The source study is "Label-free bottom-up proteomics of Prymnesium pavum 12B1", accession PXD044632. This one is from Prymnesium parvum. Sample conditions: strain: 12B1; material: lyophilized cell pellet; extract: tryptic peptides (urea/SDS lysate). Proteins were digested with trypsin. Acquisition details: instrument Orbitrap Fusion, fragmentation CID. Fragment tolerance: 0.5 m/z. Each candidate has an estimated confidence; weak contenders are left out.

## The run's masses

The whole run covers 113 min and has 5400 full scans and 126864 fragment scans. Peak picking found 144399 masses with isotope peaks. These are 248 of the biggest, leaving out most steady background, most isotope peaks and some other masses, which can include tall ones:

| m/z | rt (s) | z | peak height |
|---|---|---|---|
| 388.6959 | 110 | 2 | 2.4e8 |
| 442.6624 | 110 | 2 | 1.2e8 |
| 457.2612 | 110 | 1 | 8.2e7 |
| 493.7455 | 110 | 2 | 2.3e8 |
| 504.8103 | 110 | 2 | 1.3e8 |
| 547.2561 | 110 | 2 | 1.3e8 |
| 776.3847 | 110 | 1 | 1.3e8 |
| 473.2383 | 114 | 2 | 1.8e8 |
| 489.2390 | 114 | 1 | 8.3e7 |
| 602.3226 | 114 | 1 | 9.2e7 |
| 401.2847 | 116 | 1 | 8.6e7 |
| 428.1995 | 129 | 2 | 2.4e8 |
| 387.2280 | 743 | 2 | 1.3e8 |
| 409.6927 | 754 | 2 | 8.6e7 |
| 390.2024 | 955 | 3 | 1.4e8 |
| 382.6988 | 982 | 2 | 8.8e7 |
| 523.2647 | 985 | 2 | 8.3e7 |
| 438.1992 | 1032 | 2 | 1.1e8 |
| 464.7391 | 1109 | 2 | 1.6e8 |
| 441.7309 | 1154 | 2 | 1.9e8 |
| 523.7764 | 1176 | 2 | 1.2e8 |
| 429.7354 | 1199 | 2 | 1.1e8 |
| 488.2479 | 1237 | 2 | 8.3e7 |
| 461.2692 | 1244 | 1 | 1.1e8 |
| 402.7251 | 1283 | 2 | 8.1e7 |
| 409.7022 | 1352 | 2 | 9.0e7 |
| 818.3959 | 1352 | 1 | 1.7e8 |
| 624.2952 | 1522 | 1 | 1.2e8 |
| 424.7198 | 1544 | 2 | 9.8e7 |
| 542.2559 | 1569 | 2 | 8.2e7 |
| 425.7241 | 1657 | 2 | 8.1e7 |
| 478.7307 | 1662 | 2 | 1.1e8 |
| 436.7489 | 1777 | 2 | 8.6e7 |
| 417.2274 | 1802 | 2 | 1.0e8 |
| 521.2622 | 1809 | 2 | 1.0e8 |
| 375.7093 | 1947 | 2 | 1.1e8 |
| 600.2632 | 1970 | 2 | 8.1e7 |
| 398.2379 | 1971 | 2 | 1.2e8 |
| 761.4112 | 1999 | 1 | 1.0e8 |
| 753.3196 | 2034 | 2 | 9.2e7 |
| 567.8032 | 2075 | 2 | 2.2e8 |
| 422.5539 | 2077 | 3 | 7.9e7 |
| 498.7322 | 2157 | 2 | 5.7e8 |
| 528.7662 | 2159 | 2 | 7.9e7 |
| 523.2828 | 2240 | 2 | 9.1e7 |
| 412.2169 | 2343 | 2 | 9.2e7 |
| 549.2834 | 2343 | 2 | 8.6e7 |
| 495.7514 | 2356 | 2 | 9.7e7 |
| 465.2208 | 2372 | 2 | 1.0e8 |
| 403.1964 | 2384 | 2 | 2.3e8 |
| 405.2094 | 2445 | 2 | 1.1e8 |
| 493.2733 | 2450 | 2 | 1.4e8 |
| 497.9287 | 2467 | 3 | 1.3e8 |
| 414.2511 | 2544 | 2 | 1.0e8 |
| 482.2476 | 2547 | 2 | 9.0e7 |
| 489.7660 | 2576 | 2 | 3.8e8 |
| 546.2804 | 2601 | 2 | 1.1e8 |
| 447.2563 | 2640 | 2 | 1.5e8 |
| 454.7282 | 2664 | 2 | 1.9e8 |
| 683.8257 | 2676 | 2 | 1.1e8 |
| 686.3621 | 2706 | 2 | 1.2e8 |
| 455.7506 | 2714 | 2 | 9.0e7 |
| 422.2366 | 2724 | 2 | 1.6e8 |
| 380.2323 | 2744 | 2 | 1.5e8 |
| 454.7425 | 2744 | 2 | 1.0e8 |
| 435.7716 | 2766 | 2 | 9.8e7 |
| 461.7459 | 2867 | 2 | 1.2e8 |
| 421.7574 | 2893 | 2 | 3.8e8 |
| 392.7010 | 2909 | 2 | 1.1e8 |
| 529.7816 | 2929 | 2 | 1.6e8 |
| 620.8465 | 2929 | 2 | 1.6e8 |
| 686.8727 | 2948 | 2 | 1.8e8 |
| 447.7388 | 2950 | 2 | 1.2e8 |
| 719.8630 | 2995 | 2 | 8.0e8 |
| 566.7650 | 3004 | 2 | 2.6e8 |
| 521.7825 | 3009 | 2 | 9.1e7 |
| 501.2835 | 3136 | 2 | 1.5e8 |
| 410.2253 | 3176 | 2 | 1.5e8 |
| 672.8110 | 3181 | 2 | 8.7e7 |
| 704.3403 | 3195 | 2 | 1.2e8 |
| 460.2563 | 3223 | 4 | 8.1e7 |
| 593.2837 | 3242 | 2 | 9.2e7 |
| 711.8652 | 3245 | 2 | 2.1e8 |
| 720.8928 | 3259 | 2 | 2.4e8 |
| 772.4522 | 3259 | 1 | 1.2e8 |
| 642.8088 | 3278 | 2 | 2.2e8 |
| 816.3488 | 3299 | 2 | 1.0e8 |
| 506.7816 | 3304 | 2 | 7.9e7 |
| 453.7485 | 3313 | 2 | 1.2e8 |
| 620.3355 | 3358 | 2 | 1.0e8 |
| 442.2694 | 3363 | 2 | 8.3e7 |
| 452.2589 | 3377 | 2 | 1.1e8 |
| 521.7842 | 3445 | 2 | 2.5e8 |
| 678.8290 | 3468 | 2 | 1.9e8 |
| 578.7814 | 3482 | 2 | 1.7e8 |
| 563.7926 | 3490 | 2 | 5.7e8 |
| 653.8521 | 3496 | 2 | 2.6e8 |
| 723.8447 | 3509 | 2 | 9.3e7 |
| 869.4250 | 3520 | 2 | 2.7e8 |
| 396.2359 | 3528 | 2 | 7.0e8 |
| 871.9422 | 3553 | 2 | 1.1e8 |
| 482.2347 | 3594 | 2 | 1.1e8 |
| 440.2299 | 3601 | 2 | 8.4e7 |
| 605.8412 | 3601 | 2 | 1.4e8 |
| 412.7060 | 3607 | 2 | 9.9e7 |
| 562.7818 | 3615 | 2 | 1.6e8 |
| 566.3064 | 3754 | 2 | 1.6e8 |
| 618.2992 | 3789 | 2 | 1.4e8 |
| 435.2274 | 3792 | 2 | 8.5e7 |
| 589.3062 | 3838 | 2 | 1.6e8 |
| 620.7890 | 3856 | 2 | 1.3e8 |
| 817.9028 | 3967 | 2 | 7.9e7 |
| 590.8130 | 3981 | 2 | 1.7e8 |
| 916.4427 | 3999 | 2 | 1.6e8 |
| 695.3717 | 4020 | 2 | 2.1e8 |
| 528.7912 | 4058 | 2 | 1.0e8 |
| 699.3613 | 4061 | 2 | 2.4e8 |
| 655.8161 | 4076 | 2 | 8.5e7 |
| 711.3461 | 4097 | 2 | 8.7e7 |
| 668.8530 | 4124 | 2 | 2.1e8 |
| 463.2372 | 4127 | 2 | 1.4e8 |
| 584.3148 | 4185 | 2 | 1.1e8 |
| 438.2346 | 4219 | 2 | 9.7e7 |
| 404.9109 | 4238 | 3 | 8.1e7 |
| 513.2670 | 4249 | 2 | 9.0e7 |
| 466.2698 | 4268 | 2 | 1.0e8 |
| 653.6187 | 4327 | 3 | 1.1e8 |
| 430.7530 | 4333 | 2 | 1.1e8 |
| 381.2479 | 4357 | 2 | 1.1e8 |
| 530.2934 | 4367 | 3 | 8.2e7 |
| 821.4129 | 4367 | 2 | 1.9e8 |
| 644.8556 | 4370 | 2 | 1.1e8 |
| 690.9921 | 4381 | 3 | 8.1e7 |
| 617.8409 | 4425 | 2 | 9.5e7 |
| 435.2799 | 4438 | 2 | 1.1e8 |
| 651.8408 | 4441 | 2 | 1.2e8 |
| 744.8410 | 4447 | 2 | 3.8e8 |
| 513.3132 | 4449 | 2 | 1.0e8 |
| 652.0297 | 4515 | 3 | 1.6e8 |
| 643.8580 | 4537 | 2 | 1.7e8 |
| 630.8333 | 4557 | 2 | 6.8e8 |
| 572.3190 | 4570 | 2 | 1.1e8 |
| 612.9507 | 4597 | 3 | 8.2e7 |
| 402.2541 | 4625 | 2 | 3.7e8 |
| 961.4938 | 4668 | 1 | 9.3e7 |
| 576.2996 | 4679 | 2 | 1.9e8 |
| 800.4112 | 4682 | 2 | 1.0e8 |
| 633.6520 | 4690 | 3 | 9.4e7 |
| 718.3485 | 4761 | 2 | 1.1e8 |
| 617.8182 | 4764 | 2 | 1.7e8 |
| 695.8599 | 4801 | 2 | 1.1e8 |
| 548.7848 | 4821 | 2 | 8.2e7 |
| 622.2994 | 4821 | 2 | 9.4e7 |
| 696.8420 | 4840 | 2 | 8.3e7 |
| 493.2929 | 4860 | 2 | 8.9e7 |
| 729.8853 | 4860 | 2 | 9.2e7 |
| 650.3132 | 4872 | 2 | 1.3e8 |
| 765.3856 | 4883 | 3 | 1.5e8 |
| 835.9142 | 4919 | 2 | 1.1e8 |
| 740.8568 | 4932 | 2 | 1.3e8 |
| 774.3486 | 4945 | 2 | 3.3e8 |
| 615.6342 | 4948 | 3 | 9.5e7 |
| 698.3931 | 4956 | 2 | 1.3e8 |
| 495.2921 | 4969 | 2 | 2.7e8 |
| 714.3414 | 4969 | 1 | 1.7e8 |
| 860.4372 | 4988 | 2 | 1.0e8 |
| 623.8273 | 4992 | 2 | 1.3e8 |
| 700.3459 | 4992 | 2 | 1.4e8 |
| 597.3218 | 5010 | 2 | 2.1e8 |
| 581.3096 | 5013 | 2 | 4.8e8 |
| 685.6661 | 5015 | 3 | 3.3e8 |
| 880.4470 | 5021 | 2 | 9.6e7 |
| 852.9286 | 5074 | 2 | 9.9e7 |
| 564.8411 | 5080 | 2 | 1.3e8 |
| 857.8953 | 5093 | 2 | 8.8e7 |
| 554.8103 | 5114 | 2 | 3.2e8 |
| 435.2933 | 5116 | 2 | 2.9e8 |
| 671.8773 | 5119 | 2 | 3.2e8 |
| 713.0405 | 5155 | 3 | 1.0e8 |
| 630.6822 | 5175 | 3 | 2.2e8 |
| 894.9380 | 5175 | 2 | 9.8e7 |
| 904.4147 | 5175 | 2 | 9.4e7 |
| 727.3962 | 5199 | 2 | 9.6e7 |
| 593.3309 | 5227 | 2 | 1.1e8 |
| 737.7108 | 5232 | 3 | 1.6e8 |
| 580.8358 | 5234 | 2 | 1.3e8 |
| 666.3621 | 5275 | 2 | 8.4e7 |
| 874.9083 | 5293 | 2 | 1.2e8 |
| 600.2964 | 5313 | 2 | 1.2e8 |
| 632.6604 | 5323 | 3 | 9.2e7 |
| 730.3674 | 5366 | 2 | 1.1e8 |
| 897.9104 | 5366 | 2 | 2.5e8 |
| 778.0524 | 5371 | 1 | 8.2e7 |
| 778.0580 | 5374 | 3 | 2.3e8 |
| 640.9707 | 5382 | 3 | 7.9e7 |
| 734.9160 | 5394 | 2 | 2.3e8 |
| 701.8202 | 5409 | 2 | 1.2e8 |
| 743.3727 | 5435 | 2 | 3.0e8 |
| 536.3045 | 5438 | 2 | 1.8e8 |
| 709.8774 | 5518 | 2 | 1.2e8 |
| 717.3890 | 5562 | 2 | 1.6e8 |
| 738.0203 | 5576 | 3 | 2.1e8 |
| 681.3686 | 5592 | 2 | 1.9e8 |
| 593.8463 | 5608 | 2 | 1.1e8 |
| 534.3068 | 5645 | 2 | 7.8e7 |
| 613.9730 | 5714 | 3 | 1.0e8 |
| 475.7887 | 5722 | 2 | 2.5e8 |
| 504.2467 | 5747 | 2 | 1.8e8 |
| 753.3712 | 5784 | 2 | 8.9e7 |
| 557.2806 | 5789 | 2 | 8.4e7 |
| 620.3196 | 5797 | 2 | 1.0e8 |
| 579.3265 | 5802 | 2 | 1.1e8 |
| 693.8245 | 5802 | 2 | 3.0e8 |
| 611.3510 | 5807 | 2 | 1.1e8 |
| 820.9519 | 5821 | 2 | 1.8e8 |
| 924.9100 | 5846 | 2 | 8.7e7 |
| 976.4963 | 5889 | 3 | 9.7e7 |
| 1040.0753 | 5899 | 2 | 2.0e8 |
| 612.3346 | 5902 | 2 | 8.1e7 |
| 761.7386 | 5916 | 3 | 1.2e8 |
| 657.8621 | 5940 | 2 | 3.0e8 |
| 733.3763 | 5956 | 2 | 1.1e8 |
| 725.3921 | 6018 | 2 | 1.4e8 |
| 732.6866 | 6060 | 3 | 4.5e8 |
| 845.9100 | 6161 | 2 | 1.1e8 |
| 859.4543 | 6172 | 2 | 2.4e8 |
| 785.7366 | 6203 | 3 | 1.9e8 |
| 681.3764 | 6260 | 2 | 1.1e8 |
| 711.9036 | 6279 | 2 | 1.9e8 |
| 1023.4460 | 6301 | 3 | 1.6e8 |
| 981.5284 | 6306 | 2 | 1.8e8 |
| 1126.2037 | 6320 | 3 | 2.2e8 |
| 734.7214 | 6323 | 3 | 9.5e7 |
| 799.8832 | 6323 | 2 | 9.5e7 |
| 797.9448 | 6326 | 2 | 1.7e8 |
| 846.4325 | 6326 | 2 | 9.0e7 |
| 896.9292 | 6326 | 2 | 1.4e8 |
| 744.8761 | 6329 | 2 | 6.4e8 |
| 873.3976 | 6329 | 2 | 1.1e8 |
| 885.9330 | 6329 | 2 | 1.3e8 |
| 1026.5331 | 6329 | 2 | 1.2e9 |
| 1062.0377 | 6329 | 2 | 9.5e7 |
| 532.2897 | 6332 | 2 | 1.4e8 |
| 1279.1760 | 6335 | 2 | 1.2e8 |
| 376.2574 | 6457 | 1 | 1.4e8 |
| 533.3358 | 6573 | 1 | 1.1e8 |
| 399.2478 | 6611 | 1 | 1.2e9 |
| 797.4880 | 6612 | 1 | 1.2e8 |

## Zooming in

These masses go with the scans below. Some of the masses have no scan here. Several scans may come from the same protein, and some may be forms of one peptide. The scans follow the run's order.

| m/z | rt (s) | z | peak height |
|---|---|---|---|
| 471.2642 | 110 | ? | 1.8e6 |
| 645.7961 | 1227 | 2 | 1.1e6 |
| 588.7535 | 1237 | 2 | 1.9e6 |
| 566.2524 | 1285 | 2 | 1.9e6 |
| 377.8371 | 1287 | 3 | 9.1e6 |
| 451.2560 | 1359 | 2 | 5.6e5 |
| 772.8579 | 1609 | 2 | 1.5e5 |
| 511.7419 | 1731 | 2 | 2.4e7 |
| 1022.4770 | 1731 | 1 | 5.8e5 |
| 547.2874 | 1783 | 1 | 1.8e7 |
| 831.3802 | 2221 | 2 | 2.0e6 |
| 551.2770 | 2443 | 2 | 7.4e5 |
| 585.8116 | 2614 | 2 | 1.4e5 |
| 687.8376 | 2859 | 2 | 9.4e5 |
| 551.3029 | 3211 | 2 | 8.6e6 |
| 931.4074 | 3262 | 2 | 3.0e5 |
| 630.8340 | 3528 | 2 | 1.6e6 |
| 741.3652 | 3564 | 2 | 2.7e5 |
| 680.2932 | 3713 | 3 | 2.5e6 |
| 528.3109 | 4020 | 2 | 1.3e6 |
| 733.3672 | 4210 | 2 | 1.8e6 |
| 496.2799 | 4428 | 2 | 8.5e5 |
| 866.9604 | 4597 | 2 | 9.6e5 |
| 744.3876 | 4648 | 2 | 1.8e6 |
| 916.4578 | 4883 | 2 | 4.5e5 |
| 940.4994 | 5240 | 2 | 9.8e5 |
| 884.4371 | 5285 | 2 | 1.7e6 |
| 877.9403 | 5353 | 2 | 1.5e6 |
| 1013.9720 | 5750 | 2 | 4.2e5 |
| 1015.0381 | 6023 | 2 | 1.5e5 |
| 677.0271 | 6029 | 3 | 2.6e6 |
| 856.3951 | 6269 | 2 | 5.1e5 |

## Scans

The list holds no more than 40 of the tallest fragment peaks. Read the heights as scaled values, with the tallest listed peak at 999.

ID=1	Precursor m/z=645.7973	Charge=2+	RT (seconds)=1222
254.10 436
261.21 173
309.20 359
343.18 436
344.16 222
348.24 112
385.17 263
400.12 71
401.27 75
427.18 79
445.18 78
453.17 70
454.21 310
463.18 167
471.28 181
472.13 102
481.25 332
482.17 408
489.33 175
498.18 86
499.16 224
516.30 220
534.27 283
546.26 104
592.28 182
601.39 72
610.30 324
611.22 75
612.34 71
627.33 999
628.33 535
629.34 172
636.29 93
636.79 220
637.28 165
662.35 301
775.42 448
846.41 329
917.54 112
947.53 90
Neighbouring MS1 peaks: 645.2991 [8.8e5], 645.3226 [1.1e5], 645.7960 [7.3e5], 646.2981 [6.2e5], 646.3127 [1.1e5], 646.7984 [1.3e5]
Peak annotations: 348.24 (y4), 427.18 (b5-H2O), 445.18 (b5), 463.18 (y5), 498.18 (b6-H2O), 499.16 (b6-NH3), 516.30 (b6 or y6-H2O), 534.27 (y6), 601.39 (a7), 629.34 (b7), 636.79 (precursor-H2O^2+), 662.35 (y7), 775.42 (y8), 846.41 (y9), 917.54 (y10)
Sequence: GSNDAALQADGSGK
Match probability: 99%

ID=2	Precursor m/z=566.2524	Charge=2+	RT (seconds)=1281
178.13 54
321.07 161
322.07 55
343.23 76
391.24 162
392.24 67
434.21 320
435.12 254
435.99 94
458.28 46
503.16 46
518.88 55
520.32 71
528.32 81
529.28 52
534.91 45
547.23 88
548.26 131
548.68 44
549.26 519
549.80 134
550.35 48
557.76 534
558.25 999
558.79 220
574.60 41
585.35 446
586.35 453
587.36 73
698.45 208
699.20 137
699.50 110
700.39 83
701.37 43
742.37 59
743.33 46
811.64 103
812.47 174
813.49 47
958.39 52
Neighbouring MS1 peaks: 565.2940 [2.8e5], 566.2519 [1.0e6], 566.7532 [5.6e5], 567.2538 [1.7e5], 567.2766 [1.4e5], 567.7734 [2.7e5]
Peak annotations: 321.07 (b2), 391.24 (y3), 434.21 (b3), 528.32 (y4), 547.23 (b4), 585.35 (y5), 586.35 (b5-H2O), 587.36 (b5-H2O 13C), 698.45 (y6), 811.64 (y7)
Sequence: C(cam)C(cam)LIGHSER
Match probability: 99%

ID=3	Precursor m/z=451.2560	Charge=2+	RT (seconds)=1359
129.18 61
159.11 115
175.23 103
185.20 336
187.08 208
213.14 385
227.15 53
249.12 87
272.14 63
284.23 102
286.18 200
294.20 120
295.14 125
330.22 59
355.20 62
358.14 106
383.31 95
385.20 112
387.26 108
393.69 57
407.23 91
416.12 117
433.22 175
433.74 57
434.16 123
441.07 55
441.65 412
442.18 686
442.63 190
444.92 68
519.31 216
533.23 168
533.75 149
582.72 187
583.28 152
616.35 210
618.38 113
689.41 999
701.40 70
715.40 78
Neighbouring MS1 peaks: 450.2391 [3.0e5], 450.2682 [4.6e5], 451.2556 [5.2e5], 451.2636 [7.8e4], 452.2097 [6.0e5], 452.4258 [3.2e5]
Peak annotations: 175.23 (y1), 185.20 (a2), 213.14 (b2), 284.23 (b3), 383.31 (b4), 442.18 (precursor-H2O^2+), 519.31 (y4), 618.38 (y5), 689.41 (y6)
Sequence: IVAVEQSR
Match probability: 95%

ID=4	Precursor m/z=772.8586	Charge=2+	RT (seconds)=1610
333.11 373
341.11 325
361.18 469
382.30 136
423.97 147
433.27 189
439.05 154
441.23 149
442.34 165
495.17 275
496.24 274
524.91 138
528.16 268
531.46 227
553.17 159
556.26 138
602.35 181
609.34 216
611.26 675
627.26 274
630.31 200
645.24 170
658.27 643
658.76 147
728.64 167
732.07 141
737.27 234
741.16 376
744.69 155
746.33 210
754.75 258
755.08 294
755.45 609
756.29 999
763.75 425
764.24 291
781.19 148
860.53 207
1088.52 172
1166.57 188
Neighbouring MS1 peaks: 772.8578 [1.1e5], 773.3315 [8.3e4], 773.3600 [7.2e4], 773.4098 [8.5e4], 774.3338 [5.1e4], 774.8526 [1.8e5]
Peak annotations: 361.18 (y3), 382.30 (b7-H2O), 439.05 (b8-H2O), 531.46 (y5), 553.17 (b10-H2O), 602.35 (y6), 630.31 (y17^2+), 658.76 (y18^2+), 744.69 (y21^2+), 746.33 (y8), 763.75 (precursor-H2O^2+), 781.19 (b14-H2O), 860.53 (y10), 1088.52 (y14), 1166.57 (b19-H2O)
Sequence: GGGGGGGGGGGGGGGSAGLSVR
Match probability: 90%

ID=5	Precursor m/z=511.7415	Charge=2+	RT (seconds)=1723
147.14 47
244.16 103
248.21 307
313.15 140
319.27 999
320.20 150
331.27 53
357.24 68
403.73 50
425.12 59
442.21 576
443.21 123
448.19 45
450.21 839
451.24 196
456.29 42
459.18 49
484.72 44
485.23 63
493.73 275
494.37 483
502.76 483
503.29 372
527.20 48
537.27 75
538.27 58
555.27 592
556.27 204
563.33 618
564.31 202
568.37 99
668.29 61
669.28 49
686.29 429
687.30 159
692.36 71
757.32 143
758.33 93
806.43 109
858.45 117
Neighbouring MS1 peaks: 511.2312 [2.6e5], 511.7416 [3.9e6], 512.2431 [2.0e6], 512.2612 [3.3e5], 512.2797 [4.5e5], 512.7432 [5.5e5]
Peak annotations: 147.14 (y1), 248.21 (y2), 313.15 (b3-H2O), 319.27 (y3), 331.27 (b3), 403.73 (y7^2+), 442.21 (b4-H2O), 443.21 (b4-H2O 13C), 450.21 (y4), 451.24 (y4 13C), 502.76 (precursor-H2O^2+), 555.27 (b5-H2O), 563.33 (y5), 564.31 (y5 13C), 686.29 (b6-H2O), 692.36 (y6), 757.32 (b7-H2O), 806.43 (y7), 858.45 (b8-H2O)
Sequence: ESNELMATK
Match probability: 99%

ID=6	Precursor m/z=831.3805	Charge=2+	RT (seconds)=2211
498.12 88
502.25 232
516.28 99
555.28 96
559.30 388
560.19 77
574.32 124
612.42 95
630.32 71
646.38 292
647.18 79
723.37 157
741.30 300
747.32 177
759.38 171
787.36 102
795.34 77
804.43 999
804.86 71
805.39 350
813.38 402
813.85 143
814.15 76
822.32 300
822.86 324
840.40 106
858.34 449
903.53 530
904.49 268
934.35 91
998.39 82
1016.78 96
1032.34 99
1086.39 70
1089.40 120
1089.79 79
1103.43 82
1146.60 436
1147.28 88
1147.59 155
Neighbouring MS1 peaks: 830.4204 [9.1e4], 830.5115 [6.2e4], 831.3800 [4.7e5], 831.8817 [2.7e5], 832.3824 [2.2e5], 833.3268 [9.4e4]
Peak annotations: 502.25 (y5), 516.28 (b5), 555.28 (b6-H2O), 559.30 (y6), 560.19 (y6 13C), 612.42 (b7-H2O), 630.32 (b7), 646.38 (y7), 741.30 (b8-H2O), 747.32 (y8), 759.38 (b8), 787.36 (y9-NH3), 804.43 (y9), 822.86 (precursor-H2O^2+), 840.40 (b9-H2O), 858.34 (b9), 903.53 (y10), 904.49 (y10 13C), 998.39 (b11-H2O), 1103.43 (b12), 1146.60 (y13)
Sequence: ELDSAGGEVGTSGPNSGK
Match probability: 99%

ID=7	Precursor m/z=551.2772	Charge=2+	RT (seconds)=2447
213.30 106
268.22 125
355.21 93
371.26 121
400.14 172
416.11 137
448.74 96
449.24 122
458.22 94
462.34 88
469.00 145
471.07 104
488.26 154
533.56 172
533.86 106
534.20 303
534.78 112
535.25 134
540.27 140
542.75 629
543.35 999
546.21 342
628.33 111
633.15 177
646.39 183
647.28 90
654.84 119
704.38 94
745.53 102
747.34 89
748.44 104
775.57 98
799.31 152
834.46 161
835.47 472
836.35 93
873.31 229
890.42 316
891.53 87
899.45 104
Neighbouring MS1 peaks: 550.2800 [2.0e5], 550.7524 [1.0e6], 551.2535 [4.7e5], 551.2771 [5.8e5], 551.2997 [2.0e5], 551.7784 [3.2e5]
Peak annotations: 268.22 (b3), 355.21 (b4), 416.11 (y3), 542.75 (precursor-H2O^2+), 747.34 (y6), 799.31 (b8), 834.46 (y7)
Sequence: GPISDSEIQR
Match probability: 90%

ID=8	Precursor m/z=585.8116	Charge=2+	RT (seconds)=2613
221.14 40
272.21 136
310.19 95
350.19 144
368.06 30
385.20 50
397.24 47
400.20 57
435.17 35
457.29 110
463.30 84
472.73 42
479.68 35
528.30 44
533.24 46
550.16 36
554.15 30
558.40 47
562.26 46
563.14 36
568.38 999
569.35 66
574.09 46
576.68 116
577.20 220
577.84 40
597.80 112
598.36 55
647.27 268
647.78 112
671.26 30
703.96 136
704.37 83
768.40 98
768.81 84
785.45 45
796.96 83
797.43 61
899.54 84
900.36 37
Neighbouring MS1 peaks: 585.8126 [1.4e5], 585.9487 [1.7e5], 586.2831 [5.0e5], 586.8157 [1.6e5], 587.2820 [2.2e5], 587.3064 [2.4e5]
Peak annotations: 272.21 (y2), 385.20 (y3), 576.68 (precursor-H2O^2+), 768.40 (b9-H2O or y7-NH3), 785.45 (y7), 899.54 (b10), 900.36 (b10 13C)
Sequence: GAGSINSQALPR
Match probability: 90%

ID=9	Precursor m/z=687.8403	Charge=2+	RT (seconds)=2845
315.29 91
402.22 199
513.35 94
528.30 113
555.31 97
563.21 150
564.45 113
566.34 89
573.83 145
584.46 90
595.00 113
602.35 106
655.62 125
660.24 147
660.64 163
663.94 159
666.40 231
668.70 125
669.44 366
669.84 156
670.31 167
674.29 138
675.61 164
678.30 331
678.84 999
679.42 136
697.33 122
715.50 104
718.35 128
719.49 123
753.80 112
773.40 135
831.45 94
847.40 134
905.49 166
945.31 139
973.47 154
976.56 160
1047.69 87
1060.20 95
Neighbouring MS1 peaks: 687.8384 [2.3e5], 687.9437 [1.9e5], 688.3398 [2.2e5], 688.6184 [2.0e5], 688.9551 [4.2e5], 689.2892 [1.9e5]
Peak annotations: 315.29 (y3), 402.22 (y4), 513.35 (b6-H2O or y5-H2O), 595.00 (y12^2+), 602.35 (b7), 660.24 (y6), 678.84 (precursor-H2O^2+), 697.33 (b8-H2O), 715.50 (b8), 773.40 (y7), 945.31 (y9), 973.47 (b10)
Sequence: GETAATALEESPAK
Match probability: 70%

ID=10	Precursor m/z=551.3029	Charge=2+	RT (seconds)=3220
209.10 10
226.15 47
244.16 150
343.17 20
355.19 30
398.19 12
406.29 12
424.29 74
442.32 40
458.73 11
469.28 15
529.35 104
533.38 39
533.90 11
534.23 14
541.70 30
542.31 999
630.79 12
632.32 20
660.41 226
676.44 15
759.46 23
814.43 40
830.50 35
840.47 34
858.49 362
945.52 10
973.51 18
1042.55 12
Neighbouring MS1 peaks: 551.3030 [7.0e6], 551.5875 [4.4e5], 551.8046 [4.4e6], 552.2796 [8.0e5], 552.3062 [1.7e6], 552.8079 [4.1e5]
Peak annotations: 226.15 (y2-H2O), 244.16 (y2), 343.17 (b3), 424.29 (y4-H2O), 442.32 (y4), 529.35 (b5-H2O), 542.31 (precursor-H2O^2+), 660.41 (b6), 759.46 (y7), 830.50 (a8), 840.47 (b8-H2O), 858.49 (b8)
Sequence: RGEFGLPTPK
Match probability: 90%

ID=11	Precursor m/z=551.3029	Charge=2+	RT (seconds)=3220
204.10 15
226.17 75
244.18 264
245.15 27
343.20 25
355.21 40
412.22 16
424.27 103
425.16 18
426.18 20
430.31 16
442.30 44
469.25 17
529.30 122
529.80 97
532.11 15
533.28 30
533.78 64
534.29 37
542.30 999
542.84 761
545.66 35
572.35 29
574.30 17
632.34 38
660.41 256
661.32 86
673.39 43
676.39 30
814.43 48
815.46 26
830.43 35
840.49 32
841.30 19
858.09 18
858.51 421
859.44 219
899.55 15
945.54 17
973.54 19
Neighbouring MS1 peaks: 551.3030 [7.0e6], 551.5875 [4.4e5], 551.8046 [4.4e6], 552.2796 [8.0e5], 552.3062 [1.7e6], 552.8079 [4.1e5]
Same precursor as scan 10 and at about the same time. Shared peaks include that scan's b3, b6, b8, y2 and y4.
Peak annotations: 226.17 (y2-H2O), 244.18 (y2), 343.20 (b3), 424.27 (y4-H2O), 425.16 (y4-H2O 13C), 442.30 (y4), 529.30 (b5-H2O), 542.30 (precursor-H2O^2+), 632.34 (a6), 660.41 (b6), 661.32 (b6 13C), 830.43 (a8), 840.49 (b8-H2O), 841.30 (b8-H2O 13C), 858.51 (b8), 859.44 (b8 13C)
Sequence: RGEFGLPTPK
Match probability: 90%

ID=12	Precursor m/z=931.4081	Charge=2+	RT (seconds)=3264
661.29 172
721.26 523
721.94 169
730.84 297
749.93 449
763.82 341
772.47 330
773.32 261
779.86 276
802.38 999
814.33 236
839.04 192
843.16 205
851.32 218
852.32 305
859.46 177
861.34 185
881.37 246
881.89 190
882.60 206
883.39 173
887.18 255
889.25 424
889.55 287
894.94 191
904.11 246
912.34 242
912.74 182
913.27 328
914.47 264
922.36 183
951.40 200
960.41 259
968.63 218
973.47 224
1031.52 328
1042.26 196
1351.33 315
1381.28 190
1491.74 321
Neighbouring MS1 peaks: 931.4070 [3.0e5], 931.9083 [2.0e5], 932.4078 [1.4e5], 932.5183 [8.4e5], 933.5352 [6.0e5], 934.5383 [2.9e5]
Peak annotations: 802.38 (y7), 814.33 (b7-NH3), 889.25 (y8), 922.36 (precursor-H2O^2+), 960.41 (y9), 973.47 (b9), 1031.52 (y10), 1491.74 (y14)
Sequence: LQENC(cam)GEAASPAC(cam)DALR
Match probability: 90%

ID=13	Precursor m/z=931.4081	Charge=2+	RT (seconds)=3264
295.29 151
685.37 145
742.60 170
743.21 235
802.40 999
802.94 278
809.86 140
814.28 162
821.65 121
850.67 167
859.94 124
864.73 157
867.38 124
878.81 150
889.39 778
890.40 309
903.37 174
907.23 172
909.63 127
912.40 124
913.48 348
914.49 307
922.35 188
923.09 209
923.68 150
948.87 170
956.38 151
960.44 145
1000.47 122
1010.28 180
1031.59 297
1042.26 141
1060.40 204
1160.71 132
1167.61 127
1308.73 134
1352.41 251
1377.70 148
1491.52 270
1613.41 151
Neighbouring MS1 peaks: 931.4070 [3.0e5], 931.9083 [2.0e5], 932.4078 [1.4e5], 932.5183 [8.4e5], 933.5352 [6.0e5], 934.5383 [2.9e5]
The same precursor as scan 12 and at about the same time. Shared peaks include that scan's y7, y8, y9, y10 and y14.
Peak annotations: 685.37 (b6-NH3), 802.40 (y7), 814.28 (b7-NH3), 889.39 (y8), 890.40 (y8 13C), 922.35 (precursor-H2O^2+), 956.38 (b9-NH3), 960.44 (y9), 1031.59 (y10), 1060.40 (b10), 1377.70 (y13), 1491.52 (y14)
Sequence: LQENC(cam)GEAASPAC(cam)DALR
Match probability: 90%

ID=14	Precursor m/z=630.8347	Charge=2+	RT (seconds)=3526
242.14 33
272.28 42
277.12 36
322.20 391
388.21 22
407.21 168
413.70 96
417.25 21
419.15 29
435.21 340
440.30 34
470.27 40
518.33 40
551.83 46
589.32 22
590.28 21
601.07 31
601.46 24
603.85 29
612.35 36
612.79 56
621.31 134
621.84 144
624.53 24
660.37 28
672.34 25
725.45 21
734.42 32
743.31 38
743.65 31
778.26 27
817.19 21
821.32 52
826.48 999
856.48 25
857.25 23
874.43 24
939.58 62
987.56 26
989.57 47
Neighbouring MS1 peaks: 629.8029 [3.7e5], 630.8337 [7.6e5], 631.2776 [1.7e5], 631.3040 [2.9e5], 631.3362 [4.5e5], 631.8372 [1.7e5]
Peak annotations: 322.20 (b3), 388.21 (y4), 407.21 (a4), 413.70 (y9^2+), 417.25 (b4-H2O), 435.21 (b4), 551.83 (y11^2+), 601.46 (y7), 621.84 (precursor-H2O^2+), 660.37 (b6), 826.48 (y9), 856.48 (b9-NH3), 939.58 (y10), 987.56 (b11)
Sequence: TGYIPQGGVGGVR
Match probability: 99%

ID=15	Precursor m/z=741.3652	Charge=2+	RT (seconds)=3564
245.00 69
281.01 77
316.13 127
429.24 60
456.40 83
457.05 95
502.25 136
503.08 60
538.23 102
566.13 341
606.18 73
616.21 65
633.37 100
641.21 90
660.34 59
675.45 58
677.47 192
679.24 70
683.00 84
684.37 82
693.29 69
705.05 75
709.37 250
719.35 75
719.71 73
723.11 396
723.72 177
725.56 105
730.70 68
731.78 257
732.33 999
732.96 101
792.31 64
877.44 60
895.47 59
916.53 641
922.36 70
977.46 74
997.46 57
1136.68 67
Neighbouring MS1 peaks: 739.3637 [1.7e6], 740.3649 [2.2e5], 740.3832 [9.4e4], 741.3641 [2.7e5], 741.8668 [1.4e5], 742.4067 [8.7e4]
Peak annotations: 245.00 (b2), 538.23 (a5), 566.13 (b5), 616.21 (y6-NH3), 633.37 (y6), 916.53 (y9), 922.36 (a9), 1136.68 (y11)
Sequence: M(ox)PTGYPSVTLQGSK
Match probability: 90%

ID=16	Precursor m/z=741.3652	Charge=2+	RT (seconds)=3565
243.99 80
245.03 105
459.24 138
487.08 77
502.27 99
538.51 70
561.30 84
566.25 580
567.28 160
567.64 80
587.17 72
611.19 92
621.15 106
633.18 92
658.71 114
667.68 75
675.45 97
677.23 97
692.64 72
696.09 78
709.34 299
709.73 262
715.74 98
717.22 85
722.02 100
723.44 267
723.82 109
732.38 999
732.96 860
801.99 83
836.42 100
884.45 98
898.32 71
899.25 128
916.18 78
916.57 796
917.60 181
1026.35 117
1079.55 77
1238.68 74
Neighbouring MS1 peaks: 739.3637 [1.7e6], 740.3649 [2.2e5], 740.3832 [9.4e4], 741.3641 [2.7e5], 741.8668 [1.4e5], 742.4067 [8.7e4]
The same precursor as scan 15 and at about the same time. Shared peaks include that scan's b2, b5, y6 and y9.
Peak annotations: 245.03 (b2), 459.24 (y9^2+), 566.25 (b5), 567.28 (b5 13C), 633.18 (y6), 667.68 (y13^2+), 898.32 (y9-H2O), 916.57 (y9), 917.60 (y9 13C), 1079.55 (y10)
Sequence: M(ox)PTGYPSVTLQGSK
Match probability: 90%

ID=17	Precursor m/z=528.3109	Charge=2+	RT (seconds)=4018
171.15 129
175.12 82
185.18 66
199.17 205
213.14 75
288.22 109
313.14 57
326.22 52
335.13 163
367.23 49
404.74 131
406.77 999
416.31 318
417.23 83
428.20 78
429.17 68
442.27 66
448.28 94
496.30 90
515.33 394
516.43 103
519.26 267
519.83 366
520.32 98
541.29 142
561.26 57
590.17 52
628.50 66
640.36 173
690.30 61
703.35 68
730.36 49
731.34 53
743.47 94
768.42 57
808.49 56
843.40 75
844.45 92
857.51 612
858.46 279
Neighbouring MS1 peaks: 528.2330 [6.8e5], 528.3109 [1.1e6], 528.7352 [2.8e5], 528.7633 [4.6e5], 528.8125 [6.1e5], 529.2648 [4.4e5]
Peak annotations: 171.15 (a2), 175.12 (y1), 199.17 (b2), 288.22 (y2), 313.14 (b3), 416.31 (y3), 417.23 (y3 13C), 428.20 (b4), 515.33 (y4), 516.43 (y4 13C), 519.26 (precursor-H2O^2+), 541.29 (b5), 628.50 (y5), 640.36 (b6), 743.47 (y6), 768.42 (b7), 857.51 (y7), 858.46 (y7 13C)
Sequence: VVNDLVQLR
Match probability: 99%

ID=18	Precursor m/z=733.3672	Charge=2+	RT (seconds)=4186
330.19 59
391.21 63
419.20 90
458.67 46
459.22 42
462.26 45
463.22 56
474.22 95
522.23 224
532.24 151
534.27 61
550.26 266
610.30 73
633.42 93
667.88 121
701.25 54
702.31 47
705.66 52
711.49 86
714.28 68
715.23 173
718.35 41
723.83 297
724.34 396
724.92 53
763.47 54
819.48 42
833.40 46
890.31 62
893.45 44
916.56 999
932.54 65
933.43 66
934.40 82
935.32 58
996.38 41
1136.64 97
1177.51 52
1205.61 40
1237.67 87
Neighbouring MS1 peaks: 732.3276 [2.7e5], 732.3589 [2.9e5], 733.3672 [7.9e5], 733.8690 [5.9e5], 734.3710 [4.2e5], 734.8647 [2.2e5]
Compared with scan 15, this peptide measures about 16.00 Da lighter. Recurring here: scan 15's y6, y9 and y11. Shifted by that mass: scan 15's b5 to 550.26.
Peak annotations: 330.19 (b3), 419.20 (y4), 522.23 (a5), 532.24 (b5-H2O or y5), 550.26 (b5), 633.42 (y6), 667.88 (y13^2+), 724.34 (precursor-H2O^2+), 819.48 (y8), 833.40 (b8), 916.56 (y9), 934.40 (b9), 935.32 (b9 13C), 1136.64 (y11), 1237.67 (y12)
Sequence: MPTGYPSVTLQGSK
Match probability: 99%

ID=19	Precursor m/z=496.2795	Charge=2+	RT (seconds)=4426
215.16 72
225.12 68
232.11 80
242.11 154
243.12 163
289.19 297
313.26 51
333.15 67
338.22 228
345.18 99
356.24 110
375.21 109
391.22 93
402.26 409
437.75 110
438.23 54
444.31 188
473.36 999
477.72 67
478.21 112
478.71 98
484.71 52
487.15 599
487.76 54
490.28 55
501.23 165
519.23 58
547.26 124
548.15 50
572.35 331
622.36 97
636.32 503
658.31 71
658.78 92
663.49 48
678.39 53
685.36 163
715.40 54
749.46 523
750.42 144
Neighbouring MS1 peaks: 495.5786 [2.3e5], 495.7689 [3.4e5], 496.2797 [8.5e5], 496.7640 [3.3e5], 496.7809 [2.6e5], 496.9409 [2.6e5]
Peak annotations: 215.16 (a2), 225.12 (b2-H2O), 243.12 (b2), 289.19 (y2), 338.22 (b3-H2O), 356.24 (b3), 375.21 (y6^2+), 402.26 (y3), 473.36 (y4), 487.15 (precursor-H2O^2+), 501.23 (b4-H2O), 519.23 (b4), 572.35 (b5-H2O), 636.32 (y5), 685.36 (b6-H2O), 749.46 (y6), 750.42 (y6 13C)
Sequence: ELLYALNR
Match probability: 99%

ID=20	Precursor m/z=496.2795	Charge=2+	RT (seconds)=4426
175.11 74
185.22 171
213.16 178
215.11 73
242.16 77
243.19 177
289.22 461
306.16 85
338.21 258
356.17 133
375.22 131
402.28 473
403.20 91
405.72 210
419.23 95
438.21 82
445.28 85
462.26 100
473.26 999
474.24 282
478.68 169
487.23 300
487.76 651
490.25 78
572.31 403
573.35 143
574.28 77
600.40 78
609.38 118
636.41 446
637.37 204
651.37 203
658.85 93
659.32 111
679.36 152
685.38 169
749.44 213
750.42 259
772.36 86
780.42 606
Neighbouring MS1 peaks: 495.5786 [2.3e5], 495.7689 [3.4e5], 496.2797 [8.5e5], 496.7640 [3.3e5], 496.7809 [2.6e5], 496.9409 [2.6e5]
The same precursor as scan 19 and at about the same time. Recurring here: scan 19's b2, b3, y2, y3, y4, y5, y6 and y6^2+.
Peak annotations: 175.11 (y1), 215.11 (a2), 243.19 (b2), 289.22 (y2), 338.21 (b3-H2O), 356.17 (b3), 375.22 (y6^2+), 402.28 (y3), 403.20 (y3 13C), 473.26 (y4), 474.24 (y4 13C), 487.76 (precursor-H2O^2+), 572.31 (b5-H2O), 573.35 (b5-H2O 13C), 636.41 (y5), 637.37 (y5 13C), 685.38 (b6-H2O), 749.44 (y6)
Sequence: ELLYALNR
Match probability: 99%

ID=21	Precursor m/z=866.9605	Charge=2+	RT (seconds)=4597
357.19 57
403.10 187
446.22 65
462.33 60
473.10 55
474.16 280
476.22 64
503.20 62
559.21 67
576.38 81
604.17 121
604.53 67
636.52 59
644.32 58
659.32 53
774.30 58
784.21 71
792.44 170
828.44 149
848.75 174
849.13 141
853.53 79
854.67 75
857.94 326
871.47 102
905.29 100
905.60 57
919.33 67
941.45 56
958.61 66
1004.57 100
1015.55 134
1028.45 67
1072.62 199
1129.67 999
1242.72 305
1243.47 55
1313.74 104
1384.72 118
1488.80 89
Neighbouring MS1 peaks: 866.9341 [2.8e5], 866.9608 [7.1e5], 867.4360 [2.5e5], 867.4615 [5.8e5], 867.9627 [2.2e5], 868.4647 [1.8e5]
Peak annotations: 403.10 (b4-NH3), 462.33 (y4), 473.10 (b5-H2O), 474.16 (b5-NH3), 576.38 (a6), 604.17 (b6), 644.32 (b7-NH3), 853.53 (y8-H2O), 857.94 (precursor-H2O^2+), 871.47 (y8), 958.61 (y9), 1015.55 (y10), 1072.62 (y11), 1129.67 (y12), 1242.72 (y13), 1313.74 (y14), 1384.72 (y15)
Sequence: QGYAAIGGGSPQLATTIK
Match probability: 99%

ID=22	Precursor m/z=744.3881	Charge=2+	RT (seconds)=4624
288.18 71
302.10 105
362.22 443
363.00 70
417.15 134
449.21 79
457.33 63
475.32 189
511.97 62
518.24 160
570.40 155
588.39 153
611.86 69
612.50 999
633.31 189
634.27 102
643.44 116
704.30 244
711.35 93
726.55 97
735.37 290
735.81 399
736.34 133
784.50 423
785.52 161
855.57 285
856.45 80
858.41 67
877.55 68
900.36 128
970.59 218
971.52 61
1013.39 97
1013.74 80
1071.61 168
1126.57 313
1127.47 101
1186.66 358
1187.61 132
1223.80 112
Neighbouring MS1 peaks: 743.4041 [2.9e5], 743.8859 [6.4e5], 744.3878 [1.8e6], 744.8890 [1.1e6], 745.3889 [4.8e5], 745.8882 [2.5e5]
Peak annotations: 302.10 (b3), 362.22 (y3), 417.15 (b4), 457.33 (y4-H2O), 475.32 (y4), 518.24 (b5), 570.40 (y5-H2O), 588.39 (y5), 633.31 (b6), 634.27 (b6 13C), 643.44 (y12^2+), 704.30 (b7), 735.81 (precursor-H2O^2+), 784.50 (y7), 785.52 (y7 13C), 855.57 (y8), 856.45 (y8 13C), 900.36 (b9), 970.59 (y9), 971.52 (y9 13C), 1013.39 (b10), 1071.61 (y10), 1126.57 (b11), 1127.47 (b11 13C), 1186.66 (y11), 1187.61 (y11 13C)
Sequence: MAVDTDAPVLITNK
Match probability: 99%

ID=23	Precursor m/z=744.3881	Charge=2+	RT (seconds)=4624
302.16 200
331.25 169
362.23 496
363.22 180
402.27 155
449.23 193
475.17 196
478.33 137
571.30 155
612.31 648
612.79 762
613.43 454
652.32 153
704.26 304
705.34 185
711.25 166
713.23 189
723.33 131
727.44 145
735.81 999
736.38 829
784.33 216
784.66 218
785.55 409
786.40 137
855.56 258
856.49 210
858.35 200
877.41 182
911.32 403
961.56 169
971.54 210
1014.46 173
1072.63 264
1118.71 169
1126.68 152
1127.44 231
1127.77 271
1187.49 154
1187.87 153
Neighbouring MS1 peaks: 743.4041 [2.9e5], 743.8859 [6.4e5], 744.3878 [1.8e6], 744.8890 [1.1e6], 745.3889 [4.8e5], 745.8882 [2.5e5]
The same precursor as scan 22 and at about the same time. Recurring here: scan 22's b3, b7, b11, y3, y4 and y8.
Peak annotations: 302.16 (b3), 362.23 (y3), 475.17 (y4), 571.30 (y5-NH3), 704.26 (b7), 735.81 (precursor-H2O^2+), 855.56 (y8), 1126.68 (b11)
Sequence: MAVDTDAPVLITNK
Match probability: 90%

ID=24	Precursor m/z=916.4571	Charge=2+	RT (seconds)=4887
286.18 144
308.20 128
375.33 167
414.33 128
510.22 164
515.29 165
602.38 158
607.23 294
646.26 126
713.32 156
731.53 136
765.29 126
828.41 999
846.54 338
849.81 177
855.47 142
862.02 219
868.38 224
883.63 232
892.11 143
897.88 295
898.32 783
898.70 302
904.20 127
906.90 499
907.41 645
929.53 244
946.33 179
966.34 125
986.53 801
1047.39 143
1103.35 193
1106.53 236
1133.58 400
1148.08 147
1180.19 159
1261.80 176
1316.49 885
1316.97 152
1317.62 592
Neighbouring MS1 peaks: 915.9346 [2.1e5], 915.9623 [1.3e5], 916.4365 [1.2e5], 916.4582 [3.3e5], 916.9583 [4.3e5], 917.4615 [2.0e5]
Peak annotations: 286.18 (y2-H2O), 375.33 (y3), 414.33 (a4), 602.38 (y5), 713.32 (y6-H2O), 731.53 (y6), 828.41 (y7), 846.54 (b7), 907.41 (precursor-H2O^2+), 929.53 (y8), 986.53 (y9), 1133.58 (y10), 1261.80 (y11)
Sequence: IQSLEQFGTPEQVAER
Match probability: 99%

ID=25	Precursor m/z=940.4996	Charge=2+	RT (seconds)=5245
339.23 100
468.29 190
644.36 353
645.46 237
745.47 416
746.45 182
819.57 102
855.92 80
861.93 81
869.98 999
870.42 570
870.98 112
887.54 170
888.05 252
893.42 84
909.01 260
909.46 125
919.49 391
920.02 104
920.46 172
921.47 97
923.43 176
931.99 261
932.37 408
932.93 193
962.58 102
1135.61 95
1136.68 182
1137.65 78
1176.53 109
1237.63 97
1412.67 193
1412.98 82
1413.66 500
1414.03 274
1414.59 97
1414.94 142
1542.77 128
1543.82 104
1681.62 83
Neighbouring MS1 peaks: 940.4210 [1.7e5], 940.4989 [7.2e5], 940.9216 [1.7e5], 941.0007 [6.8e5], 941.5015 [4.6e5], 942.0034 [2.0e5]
Peak annotations: 339.23 (b4), 468.29 (b5), 644.36 (y6), 745.47 (y7), 746.45 (y7 13C), 909.46 (b9), 932.37 (precursor-NH3^2+), 1135.61 (b11), 1412.67 (y13)
Sequence: AAPVEPTNELLTPTDLAK
Match probability: 90%

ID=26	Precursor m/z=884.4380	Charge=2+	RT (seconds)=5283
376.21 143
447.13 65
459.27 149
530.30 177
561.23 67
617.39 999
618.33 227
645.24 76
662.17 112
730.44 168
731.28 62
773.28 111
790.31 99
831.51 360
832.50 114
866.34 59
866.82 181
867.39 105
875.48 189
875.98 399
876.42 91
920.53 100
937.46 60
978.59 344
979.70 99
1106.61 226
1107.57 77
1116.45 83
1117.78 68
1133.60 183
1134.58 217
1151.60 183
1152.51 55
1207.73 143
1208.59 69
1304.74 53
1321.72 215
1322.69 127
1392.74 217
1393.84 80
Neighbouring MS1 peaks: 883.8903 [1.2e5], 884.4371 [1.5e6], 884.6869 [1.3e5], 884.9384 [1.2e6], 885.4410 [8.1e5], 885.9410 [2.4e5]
Peak annotations: 376.21 (b3), 447.13 (b4), 459.27 (y4), 530.30 (y5), 561.23 (b5), 617.39 (y6), 618.33 (y6 13C), 645.24 (b6-NH3), 662.17 (b6), 730.44 (y7), 731.28 (y7 13C), 773.28 (b7-NH3), 790.31 (b7), 831.51 (y8), 832.50 (y8 13C), 875.48 (precursor-H2O^2+), 937.46 (b8), 978.59 (y9), 979.70 (y9 13C), 1106.61 (y10), 1107.57 (y10 13C), 1133.60 (b10-H2O), 1134.58 (b10-NH3), 1151.60 (b10), 1152.51 (b10 13C), 1207.73 (y11), 1208.59 (y11 13C), 1304.74 (y12-NH3), 1321.72 (y12), 1322.69 (y12 13C), 1392.74 (y13), 1393.84 (y13 13C)
Sequence: NNFANTQFTISANGLR
Match probability: 99%

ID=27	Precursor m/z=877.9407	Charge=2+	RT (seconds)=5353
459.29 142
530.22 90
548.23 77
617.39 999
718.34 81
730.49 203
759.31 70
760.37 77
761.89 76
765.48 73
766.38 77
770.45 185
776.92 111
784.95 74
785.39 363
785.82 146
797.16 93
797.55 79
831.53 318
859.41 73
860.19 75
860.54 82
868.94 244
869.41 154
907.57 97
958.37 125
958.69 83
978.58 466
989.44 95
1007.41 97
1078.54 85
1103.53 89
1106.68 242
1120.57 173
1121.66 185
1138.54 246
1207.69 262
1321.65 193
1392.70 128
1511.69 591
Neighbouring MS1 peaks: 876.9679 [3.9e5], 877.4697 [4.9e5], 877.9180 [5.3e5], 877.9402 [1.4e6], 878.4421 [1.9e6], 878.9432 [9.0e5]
Peak annotations: 459.29 (y4), 530.22 (b5-H2O), 548.23 (b5), 617.39 (y6), 730.49 (y7), 759.31 (b7-H2O), 760.37 (b7-NH3), 770.45 (y14^2+), 831.53 (y8), 868.94 (precursor-H2O^2+), 978.58 (y9), 1007.41 (b9-H2O), 1106.68 (y10), 1120.57 (b10-H2O), 1138.54 (b10), 1207.69 (y11), 1321.65 (y12), 1392.70 (y13 or b13-H2O)
Sequence: NTFANTQFTISANGLR
Match probability: 99%

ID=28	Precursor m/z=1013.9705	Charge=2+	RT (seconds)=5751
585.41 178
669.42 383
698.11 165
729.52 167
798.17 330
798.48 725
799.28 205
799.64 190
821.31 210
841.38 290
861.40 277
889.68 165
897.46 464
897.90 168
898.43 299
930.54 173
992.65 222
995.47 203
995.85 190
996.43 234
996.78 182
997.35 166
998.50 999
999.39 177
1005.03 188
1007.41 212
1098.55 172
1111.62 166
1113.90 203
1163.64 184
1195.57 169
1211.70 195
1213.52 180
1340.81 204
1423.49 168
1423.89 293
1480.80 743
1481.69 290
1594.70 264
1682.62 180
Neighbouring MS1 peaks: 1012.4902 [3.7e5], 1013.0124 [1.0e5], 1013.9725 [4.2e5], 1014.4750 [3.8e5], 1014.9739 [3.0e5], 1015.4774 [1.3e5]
Peak annotations: 669.42 (y5), 798.48 (y6), 841.38 (y15^2+), 897.46 (y7), 897.90 (y16^2+), 930.54 (b9), 998.50 (y8), 999.39 (y8 13C), 1005.03 (precursor-H2O^2+), 1195.57 (y10-NH3), 1211.70 (b12-H2O), 1340.81 (b13-H2O), 1423.89 (y12), 1480.80 (y13), 1481.69 (y13 13C), 1594.70 (y14)
Sequence: MTLSNGPNDVTVEMDYIK
Match probability: 99%

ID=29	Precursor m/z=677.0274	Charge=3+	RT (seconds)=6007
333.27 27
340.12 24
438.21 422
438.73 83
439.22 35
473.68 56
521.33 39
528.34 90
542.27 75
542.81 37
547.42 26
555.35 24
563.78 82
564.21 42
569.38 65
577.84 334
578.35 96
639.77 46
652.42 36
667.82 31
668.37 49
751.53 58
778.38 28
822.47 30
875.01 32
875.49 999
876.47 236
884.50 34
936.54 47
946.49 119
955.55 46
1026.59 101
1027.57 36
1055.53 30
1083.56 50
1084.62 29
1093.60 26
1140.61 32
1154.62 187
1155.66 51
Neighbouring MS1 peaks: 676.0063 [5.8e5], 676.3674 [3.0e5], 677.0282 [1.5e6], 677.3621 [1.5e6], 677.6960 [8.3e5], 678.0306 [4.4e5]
Peak annotations: 438.21 (y8^2+), 473.68 (y9^2+), 521.33 (b5-H2O), 542.27 (b10^2+), 577.84 (b11^2+), 639.77 (y12^2+), 652.42 (b6), 751.53 (b7), 778.38 (y7), 822.47 (b8), 875.49 (y8), 876.47 (y8 13C), 884.50 (b17^2+), 936.54 (b9), 946.49 (y9), 1083.56 (b10), 1084.62 (b10 13C), 1093.60 (y10), 1154.62 (b11), 1155.66 (b11 13C)
Sequence: AKLPELVANFAPC(cam)AATLDK
Match probability: 99%

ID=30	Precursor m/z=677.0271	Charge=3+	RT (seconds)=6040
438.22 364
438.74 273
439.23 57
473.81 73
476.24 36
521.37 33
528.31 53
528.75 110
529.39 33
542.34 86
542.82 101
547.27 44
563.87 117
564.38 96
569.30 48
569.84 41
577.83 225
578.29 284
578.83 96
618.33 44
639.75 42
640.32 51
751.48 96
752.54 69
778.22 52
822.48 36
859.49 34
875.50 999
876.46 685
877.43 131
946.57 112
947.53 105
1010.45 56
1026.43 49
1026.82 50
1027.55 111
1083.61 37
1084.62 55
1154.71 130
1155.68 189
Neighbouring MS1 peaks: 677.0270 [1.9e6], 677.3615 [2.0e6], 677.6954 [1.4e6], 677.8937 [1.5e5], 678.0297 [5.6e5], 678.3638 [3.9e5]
The same precursor as scan 29. The peaks in common include scan 29's b10^2+, b11, b11^2+, y8, y8^2+, y9, y9^2+ and y12^2+.
Peak annotations: 438.22 (y8^2+), 473.81 (y9^2+), 476.24 (y4), 521.37 (b5-H2O), 542.34 (b10^2+), 578.29 (b11^2+), 618.33 (y6), 639.75 (y12^2+), 751.48 (b7), 822.48 (b8), 875.50 (y8), 876.46 (y8 13C), 946.57 (y9), 1083.61 (b10), 1154.71 (b11)
Sequence: AKLPELVANFAPC(cam)AATLDK
Match probability: 90%

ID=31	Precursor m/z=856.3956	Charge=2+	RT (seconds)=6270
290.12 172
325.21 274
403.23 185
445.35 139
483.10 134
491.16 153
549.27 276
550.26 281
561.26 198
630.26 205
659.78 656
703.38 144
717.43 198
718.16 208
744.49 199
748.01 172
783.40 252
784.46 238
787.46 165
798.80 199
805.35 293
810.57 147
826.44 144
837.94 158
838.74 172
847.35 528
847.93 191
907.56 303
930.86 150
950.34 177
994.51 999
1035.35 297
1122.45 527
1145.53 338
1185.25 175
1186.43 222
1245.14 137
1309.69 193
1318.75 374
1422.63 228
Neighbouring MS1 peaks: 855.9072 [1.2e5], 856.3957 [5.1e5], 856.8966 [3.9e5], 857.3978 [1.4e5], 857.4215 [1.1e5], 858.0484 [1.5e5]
Peak annotations: no ion series assigned
Sequence: unknown

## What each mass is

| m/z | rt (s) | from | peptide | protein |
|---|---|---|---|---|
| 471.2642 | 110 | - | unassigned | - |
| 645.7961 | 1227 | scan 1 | GSNDAALQADGSGK | Uncharacterized protein (A0AB34IHX1) |
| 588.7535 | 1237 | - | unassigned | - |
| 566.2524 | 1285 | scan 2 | C(cam)C(cam)LIGHSER | Triosephosphate isomerase (A0AB34JWJ5) |
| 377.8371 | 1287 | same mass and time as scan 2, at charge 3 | C(cam)C(cam)LIGHSER | Triosephosphate isomerase (A0AB34JWJ5) |
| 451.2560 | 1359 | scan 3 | IVAVEQSR | PsbP C-terminal domain-containing protein (A0AB34JQ87) |
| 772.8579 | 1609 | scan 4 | GGGGGGGGGGGGGGGSAGLSVR | Uncharacterized protein (A0AB34IDW2) |
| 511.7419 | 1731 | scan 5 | ESNELMATK | Triosephosphate isomerase (A0AB34JWJ5) |
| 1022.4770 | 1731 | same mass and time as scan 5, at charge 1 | ESNELMATK | Triosephosphate isomerase (A0AB34JWJ5) |
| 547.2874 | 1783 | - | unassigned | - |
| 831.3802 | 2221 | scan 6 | ELDSAGGEVGTSGPNSGK | Uncharacterized protein (A0AB34IHX1) |
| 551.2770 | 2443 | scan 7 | GPISDSEIQR | Polyglutamine tract-binding protein 1 (A0AB34JMC3) |
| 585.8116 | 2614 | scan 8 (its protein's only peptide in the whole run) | GAGSINSQALPR | Uncharacterized protein (A0AB34IWS7) (rests on one peptide) |
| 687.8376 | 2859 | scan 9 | GETAATALEESPAK (uncertain) | Polyglutamine tract-binding protein 1 (A0AB34JMC3), if the peptide is right |
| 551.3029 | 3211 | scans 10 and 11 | RGEFGLPTPK | Triosephosphate isomerase (A0AB34JWJ5) |
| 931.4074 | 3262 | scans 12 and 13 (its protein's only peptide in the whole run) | LQENC(cam)GEAASPAC(cam)DALR | Uncharacterized protein (A0AB34J128) (rests on one peptide) |
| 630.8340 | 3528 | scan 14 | TGYIPQGGVGGVR | Polyglutamine tract-binding protein 1 (A0AB34JMC3) |
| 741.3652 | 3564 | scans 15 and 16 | M(ox)PTGYPSVTLQGSK | Uncharacterized protein (A0AB34IHX1) |
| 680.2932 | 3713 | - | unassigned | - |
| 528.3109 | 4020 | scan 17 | VVNDLVQLR | Ferrochelatase (A0AB34IDL7) |
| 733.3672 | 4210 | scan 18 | MPTGYPSVTLQGSK | Uncharacterized protein (A0AB34IHX1) |
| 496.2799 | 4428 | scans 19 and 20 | ELLYALNR | UDP-N-acetylglucosamine diphosphorylase (A0AB34K872) |
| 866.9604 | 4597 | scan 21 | QGYAAIGGGSPQLATTIK | Ferrochelatase (A0AB34IDL7) |
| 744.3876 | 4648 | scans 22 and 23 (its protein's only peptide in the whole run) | MAVDTDAPVLITNK | DRTGG domain-containing protein (A0AB34IN73) (rests on one peptide) |
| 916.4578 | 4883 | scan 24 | IQSLEQFGTPEQVAER | PsbP C-terminal domain-containing protein (A0AB34JQ87) |
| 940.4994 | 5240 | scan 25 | AAPVEPTNELLTPTDLAK | Polyglutamine tract-binding protein 1 (A0AB34JMC3) |
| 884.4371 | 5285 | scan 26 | NNFANTQFTISANGLR | Uncharacterized protein (A0AB34IHX1) |
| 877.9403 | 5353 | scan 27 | NTFANTQFTISANGLR | Uncharacterized protein (A0AB34IHX1) |
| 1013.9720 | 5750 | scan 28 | MTLSNGPNDVTVEMDYIK | Uncharacterized protein (A0AB34IHX1) |
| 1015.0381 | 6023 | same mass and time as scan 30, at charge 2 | AKLPELVANFAPC(cam)AATLDK | Triosephosphate isomerase (A0AB34JWJ5) |
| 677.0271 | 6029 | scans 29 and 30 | AKLPELVANFAPC(cam)AATLDK | Triosephosphate isomerase (A0AB34JWJ5) |
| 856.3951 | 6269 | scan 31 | unassigned | - |

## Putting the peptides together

- Scans 1, 6, 15, 16, 18, 26, 27 and 28: 6 peptides of Uncharacterized protein (AB1Y20_011608, A0AB34IHX1). These scans cover residues 40-55, 187-200, 254-271, 275-290, 378-391 and 531-548 of its 813 residues.
- Scans 2, 5, 10, 11, 29 and 30: 4 peptides of Triosephosphate isomerase (AB1Y20_020169, A0AB34JWJ5). These scans cover residues 19-37 and 91-118 of its 262 residues.
- Scans 3 and 24: 2 peptides of PsbP C-terminal domain-containing protein (AB1Y20_019024, A0AB34JQ87). These scans cover residues 94-117 of its 198 residues.
- Scans 7, 14 and 25: 3 peptides of Polyglutamine tract-binding protein 1 (AB1Y20_017628, A0AB34JMC3). These scans cover residues 158-167, 212-224 and 656-673 of its 703 residues. Scan 9 may belong here too.
- Scans 17 and 21: 2 peptides of Ferrochelatase (AB1Y20_016543, A0AB34IDL7). These scans cover residues 120-137 and 407-415 of its 478 residues.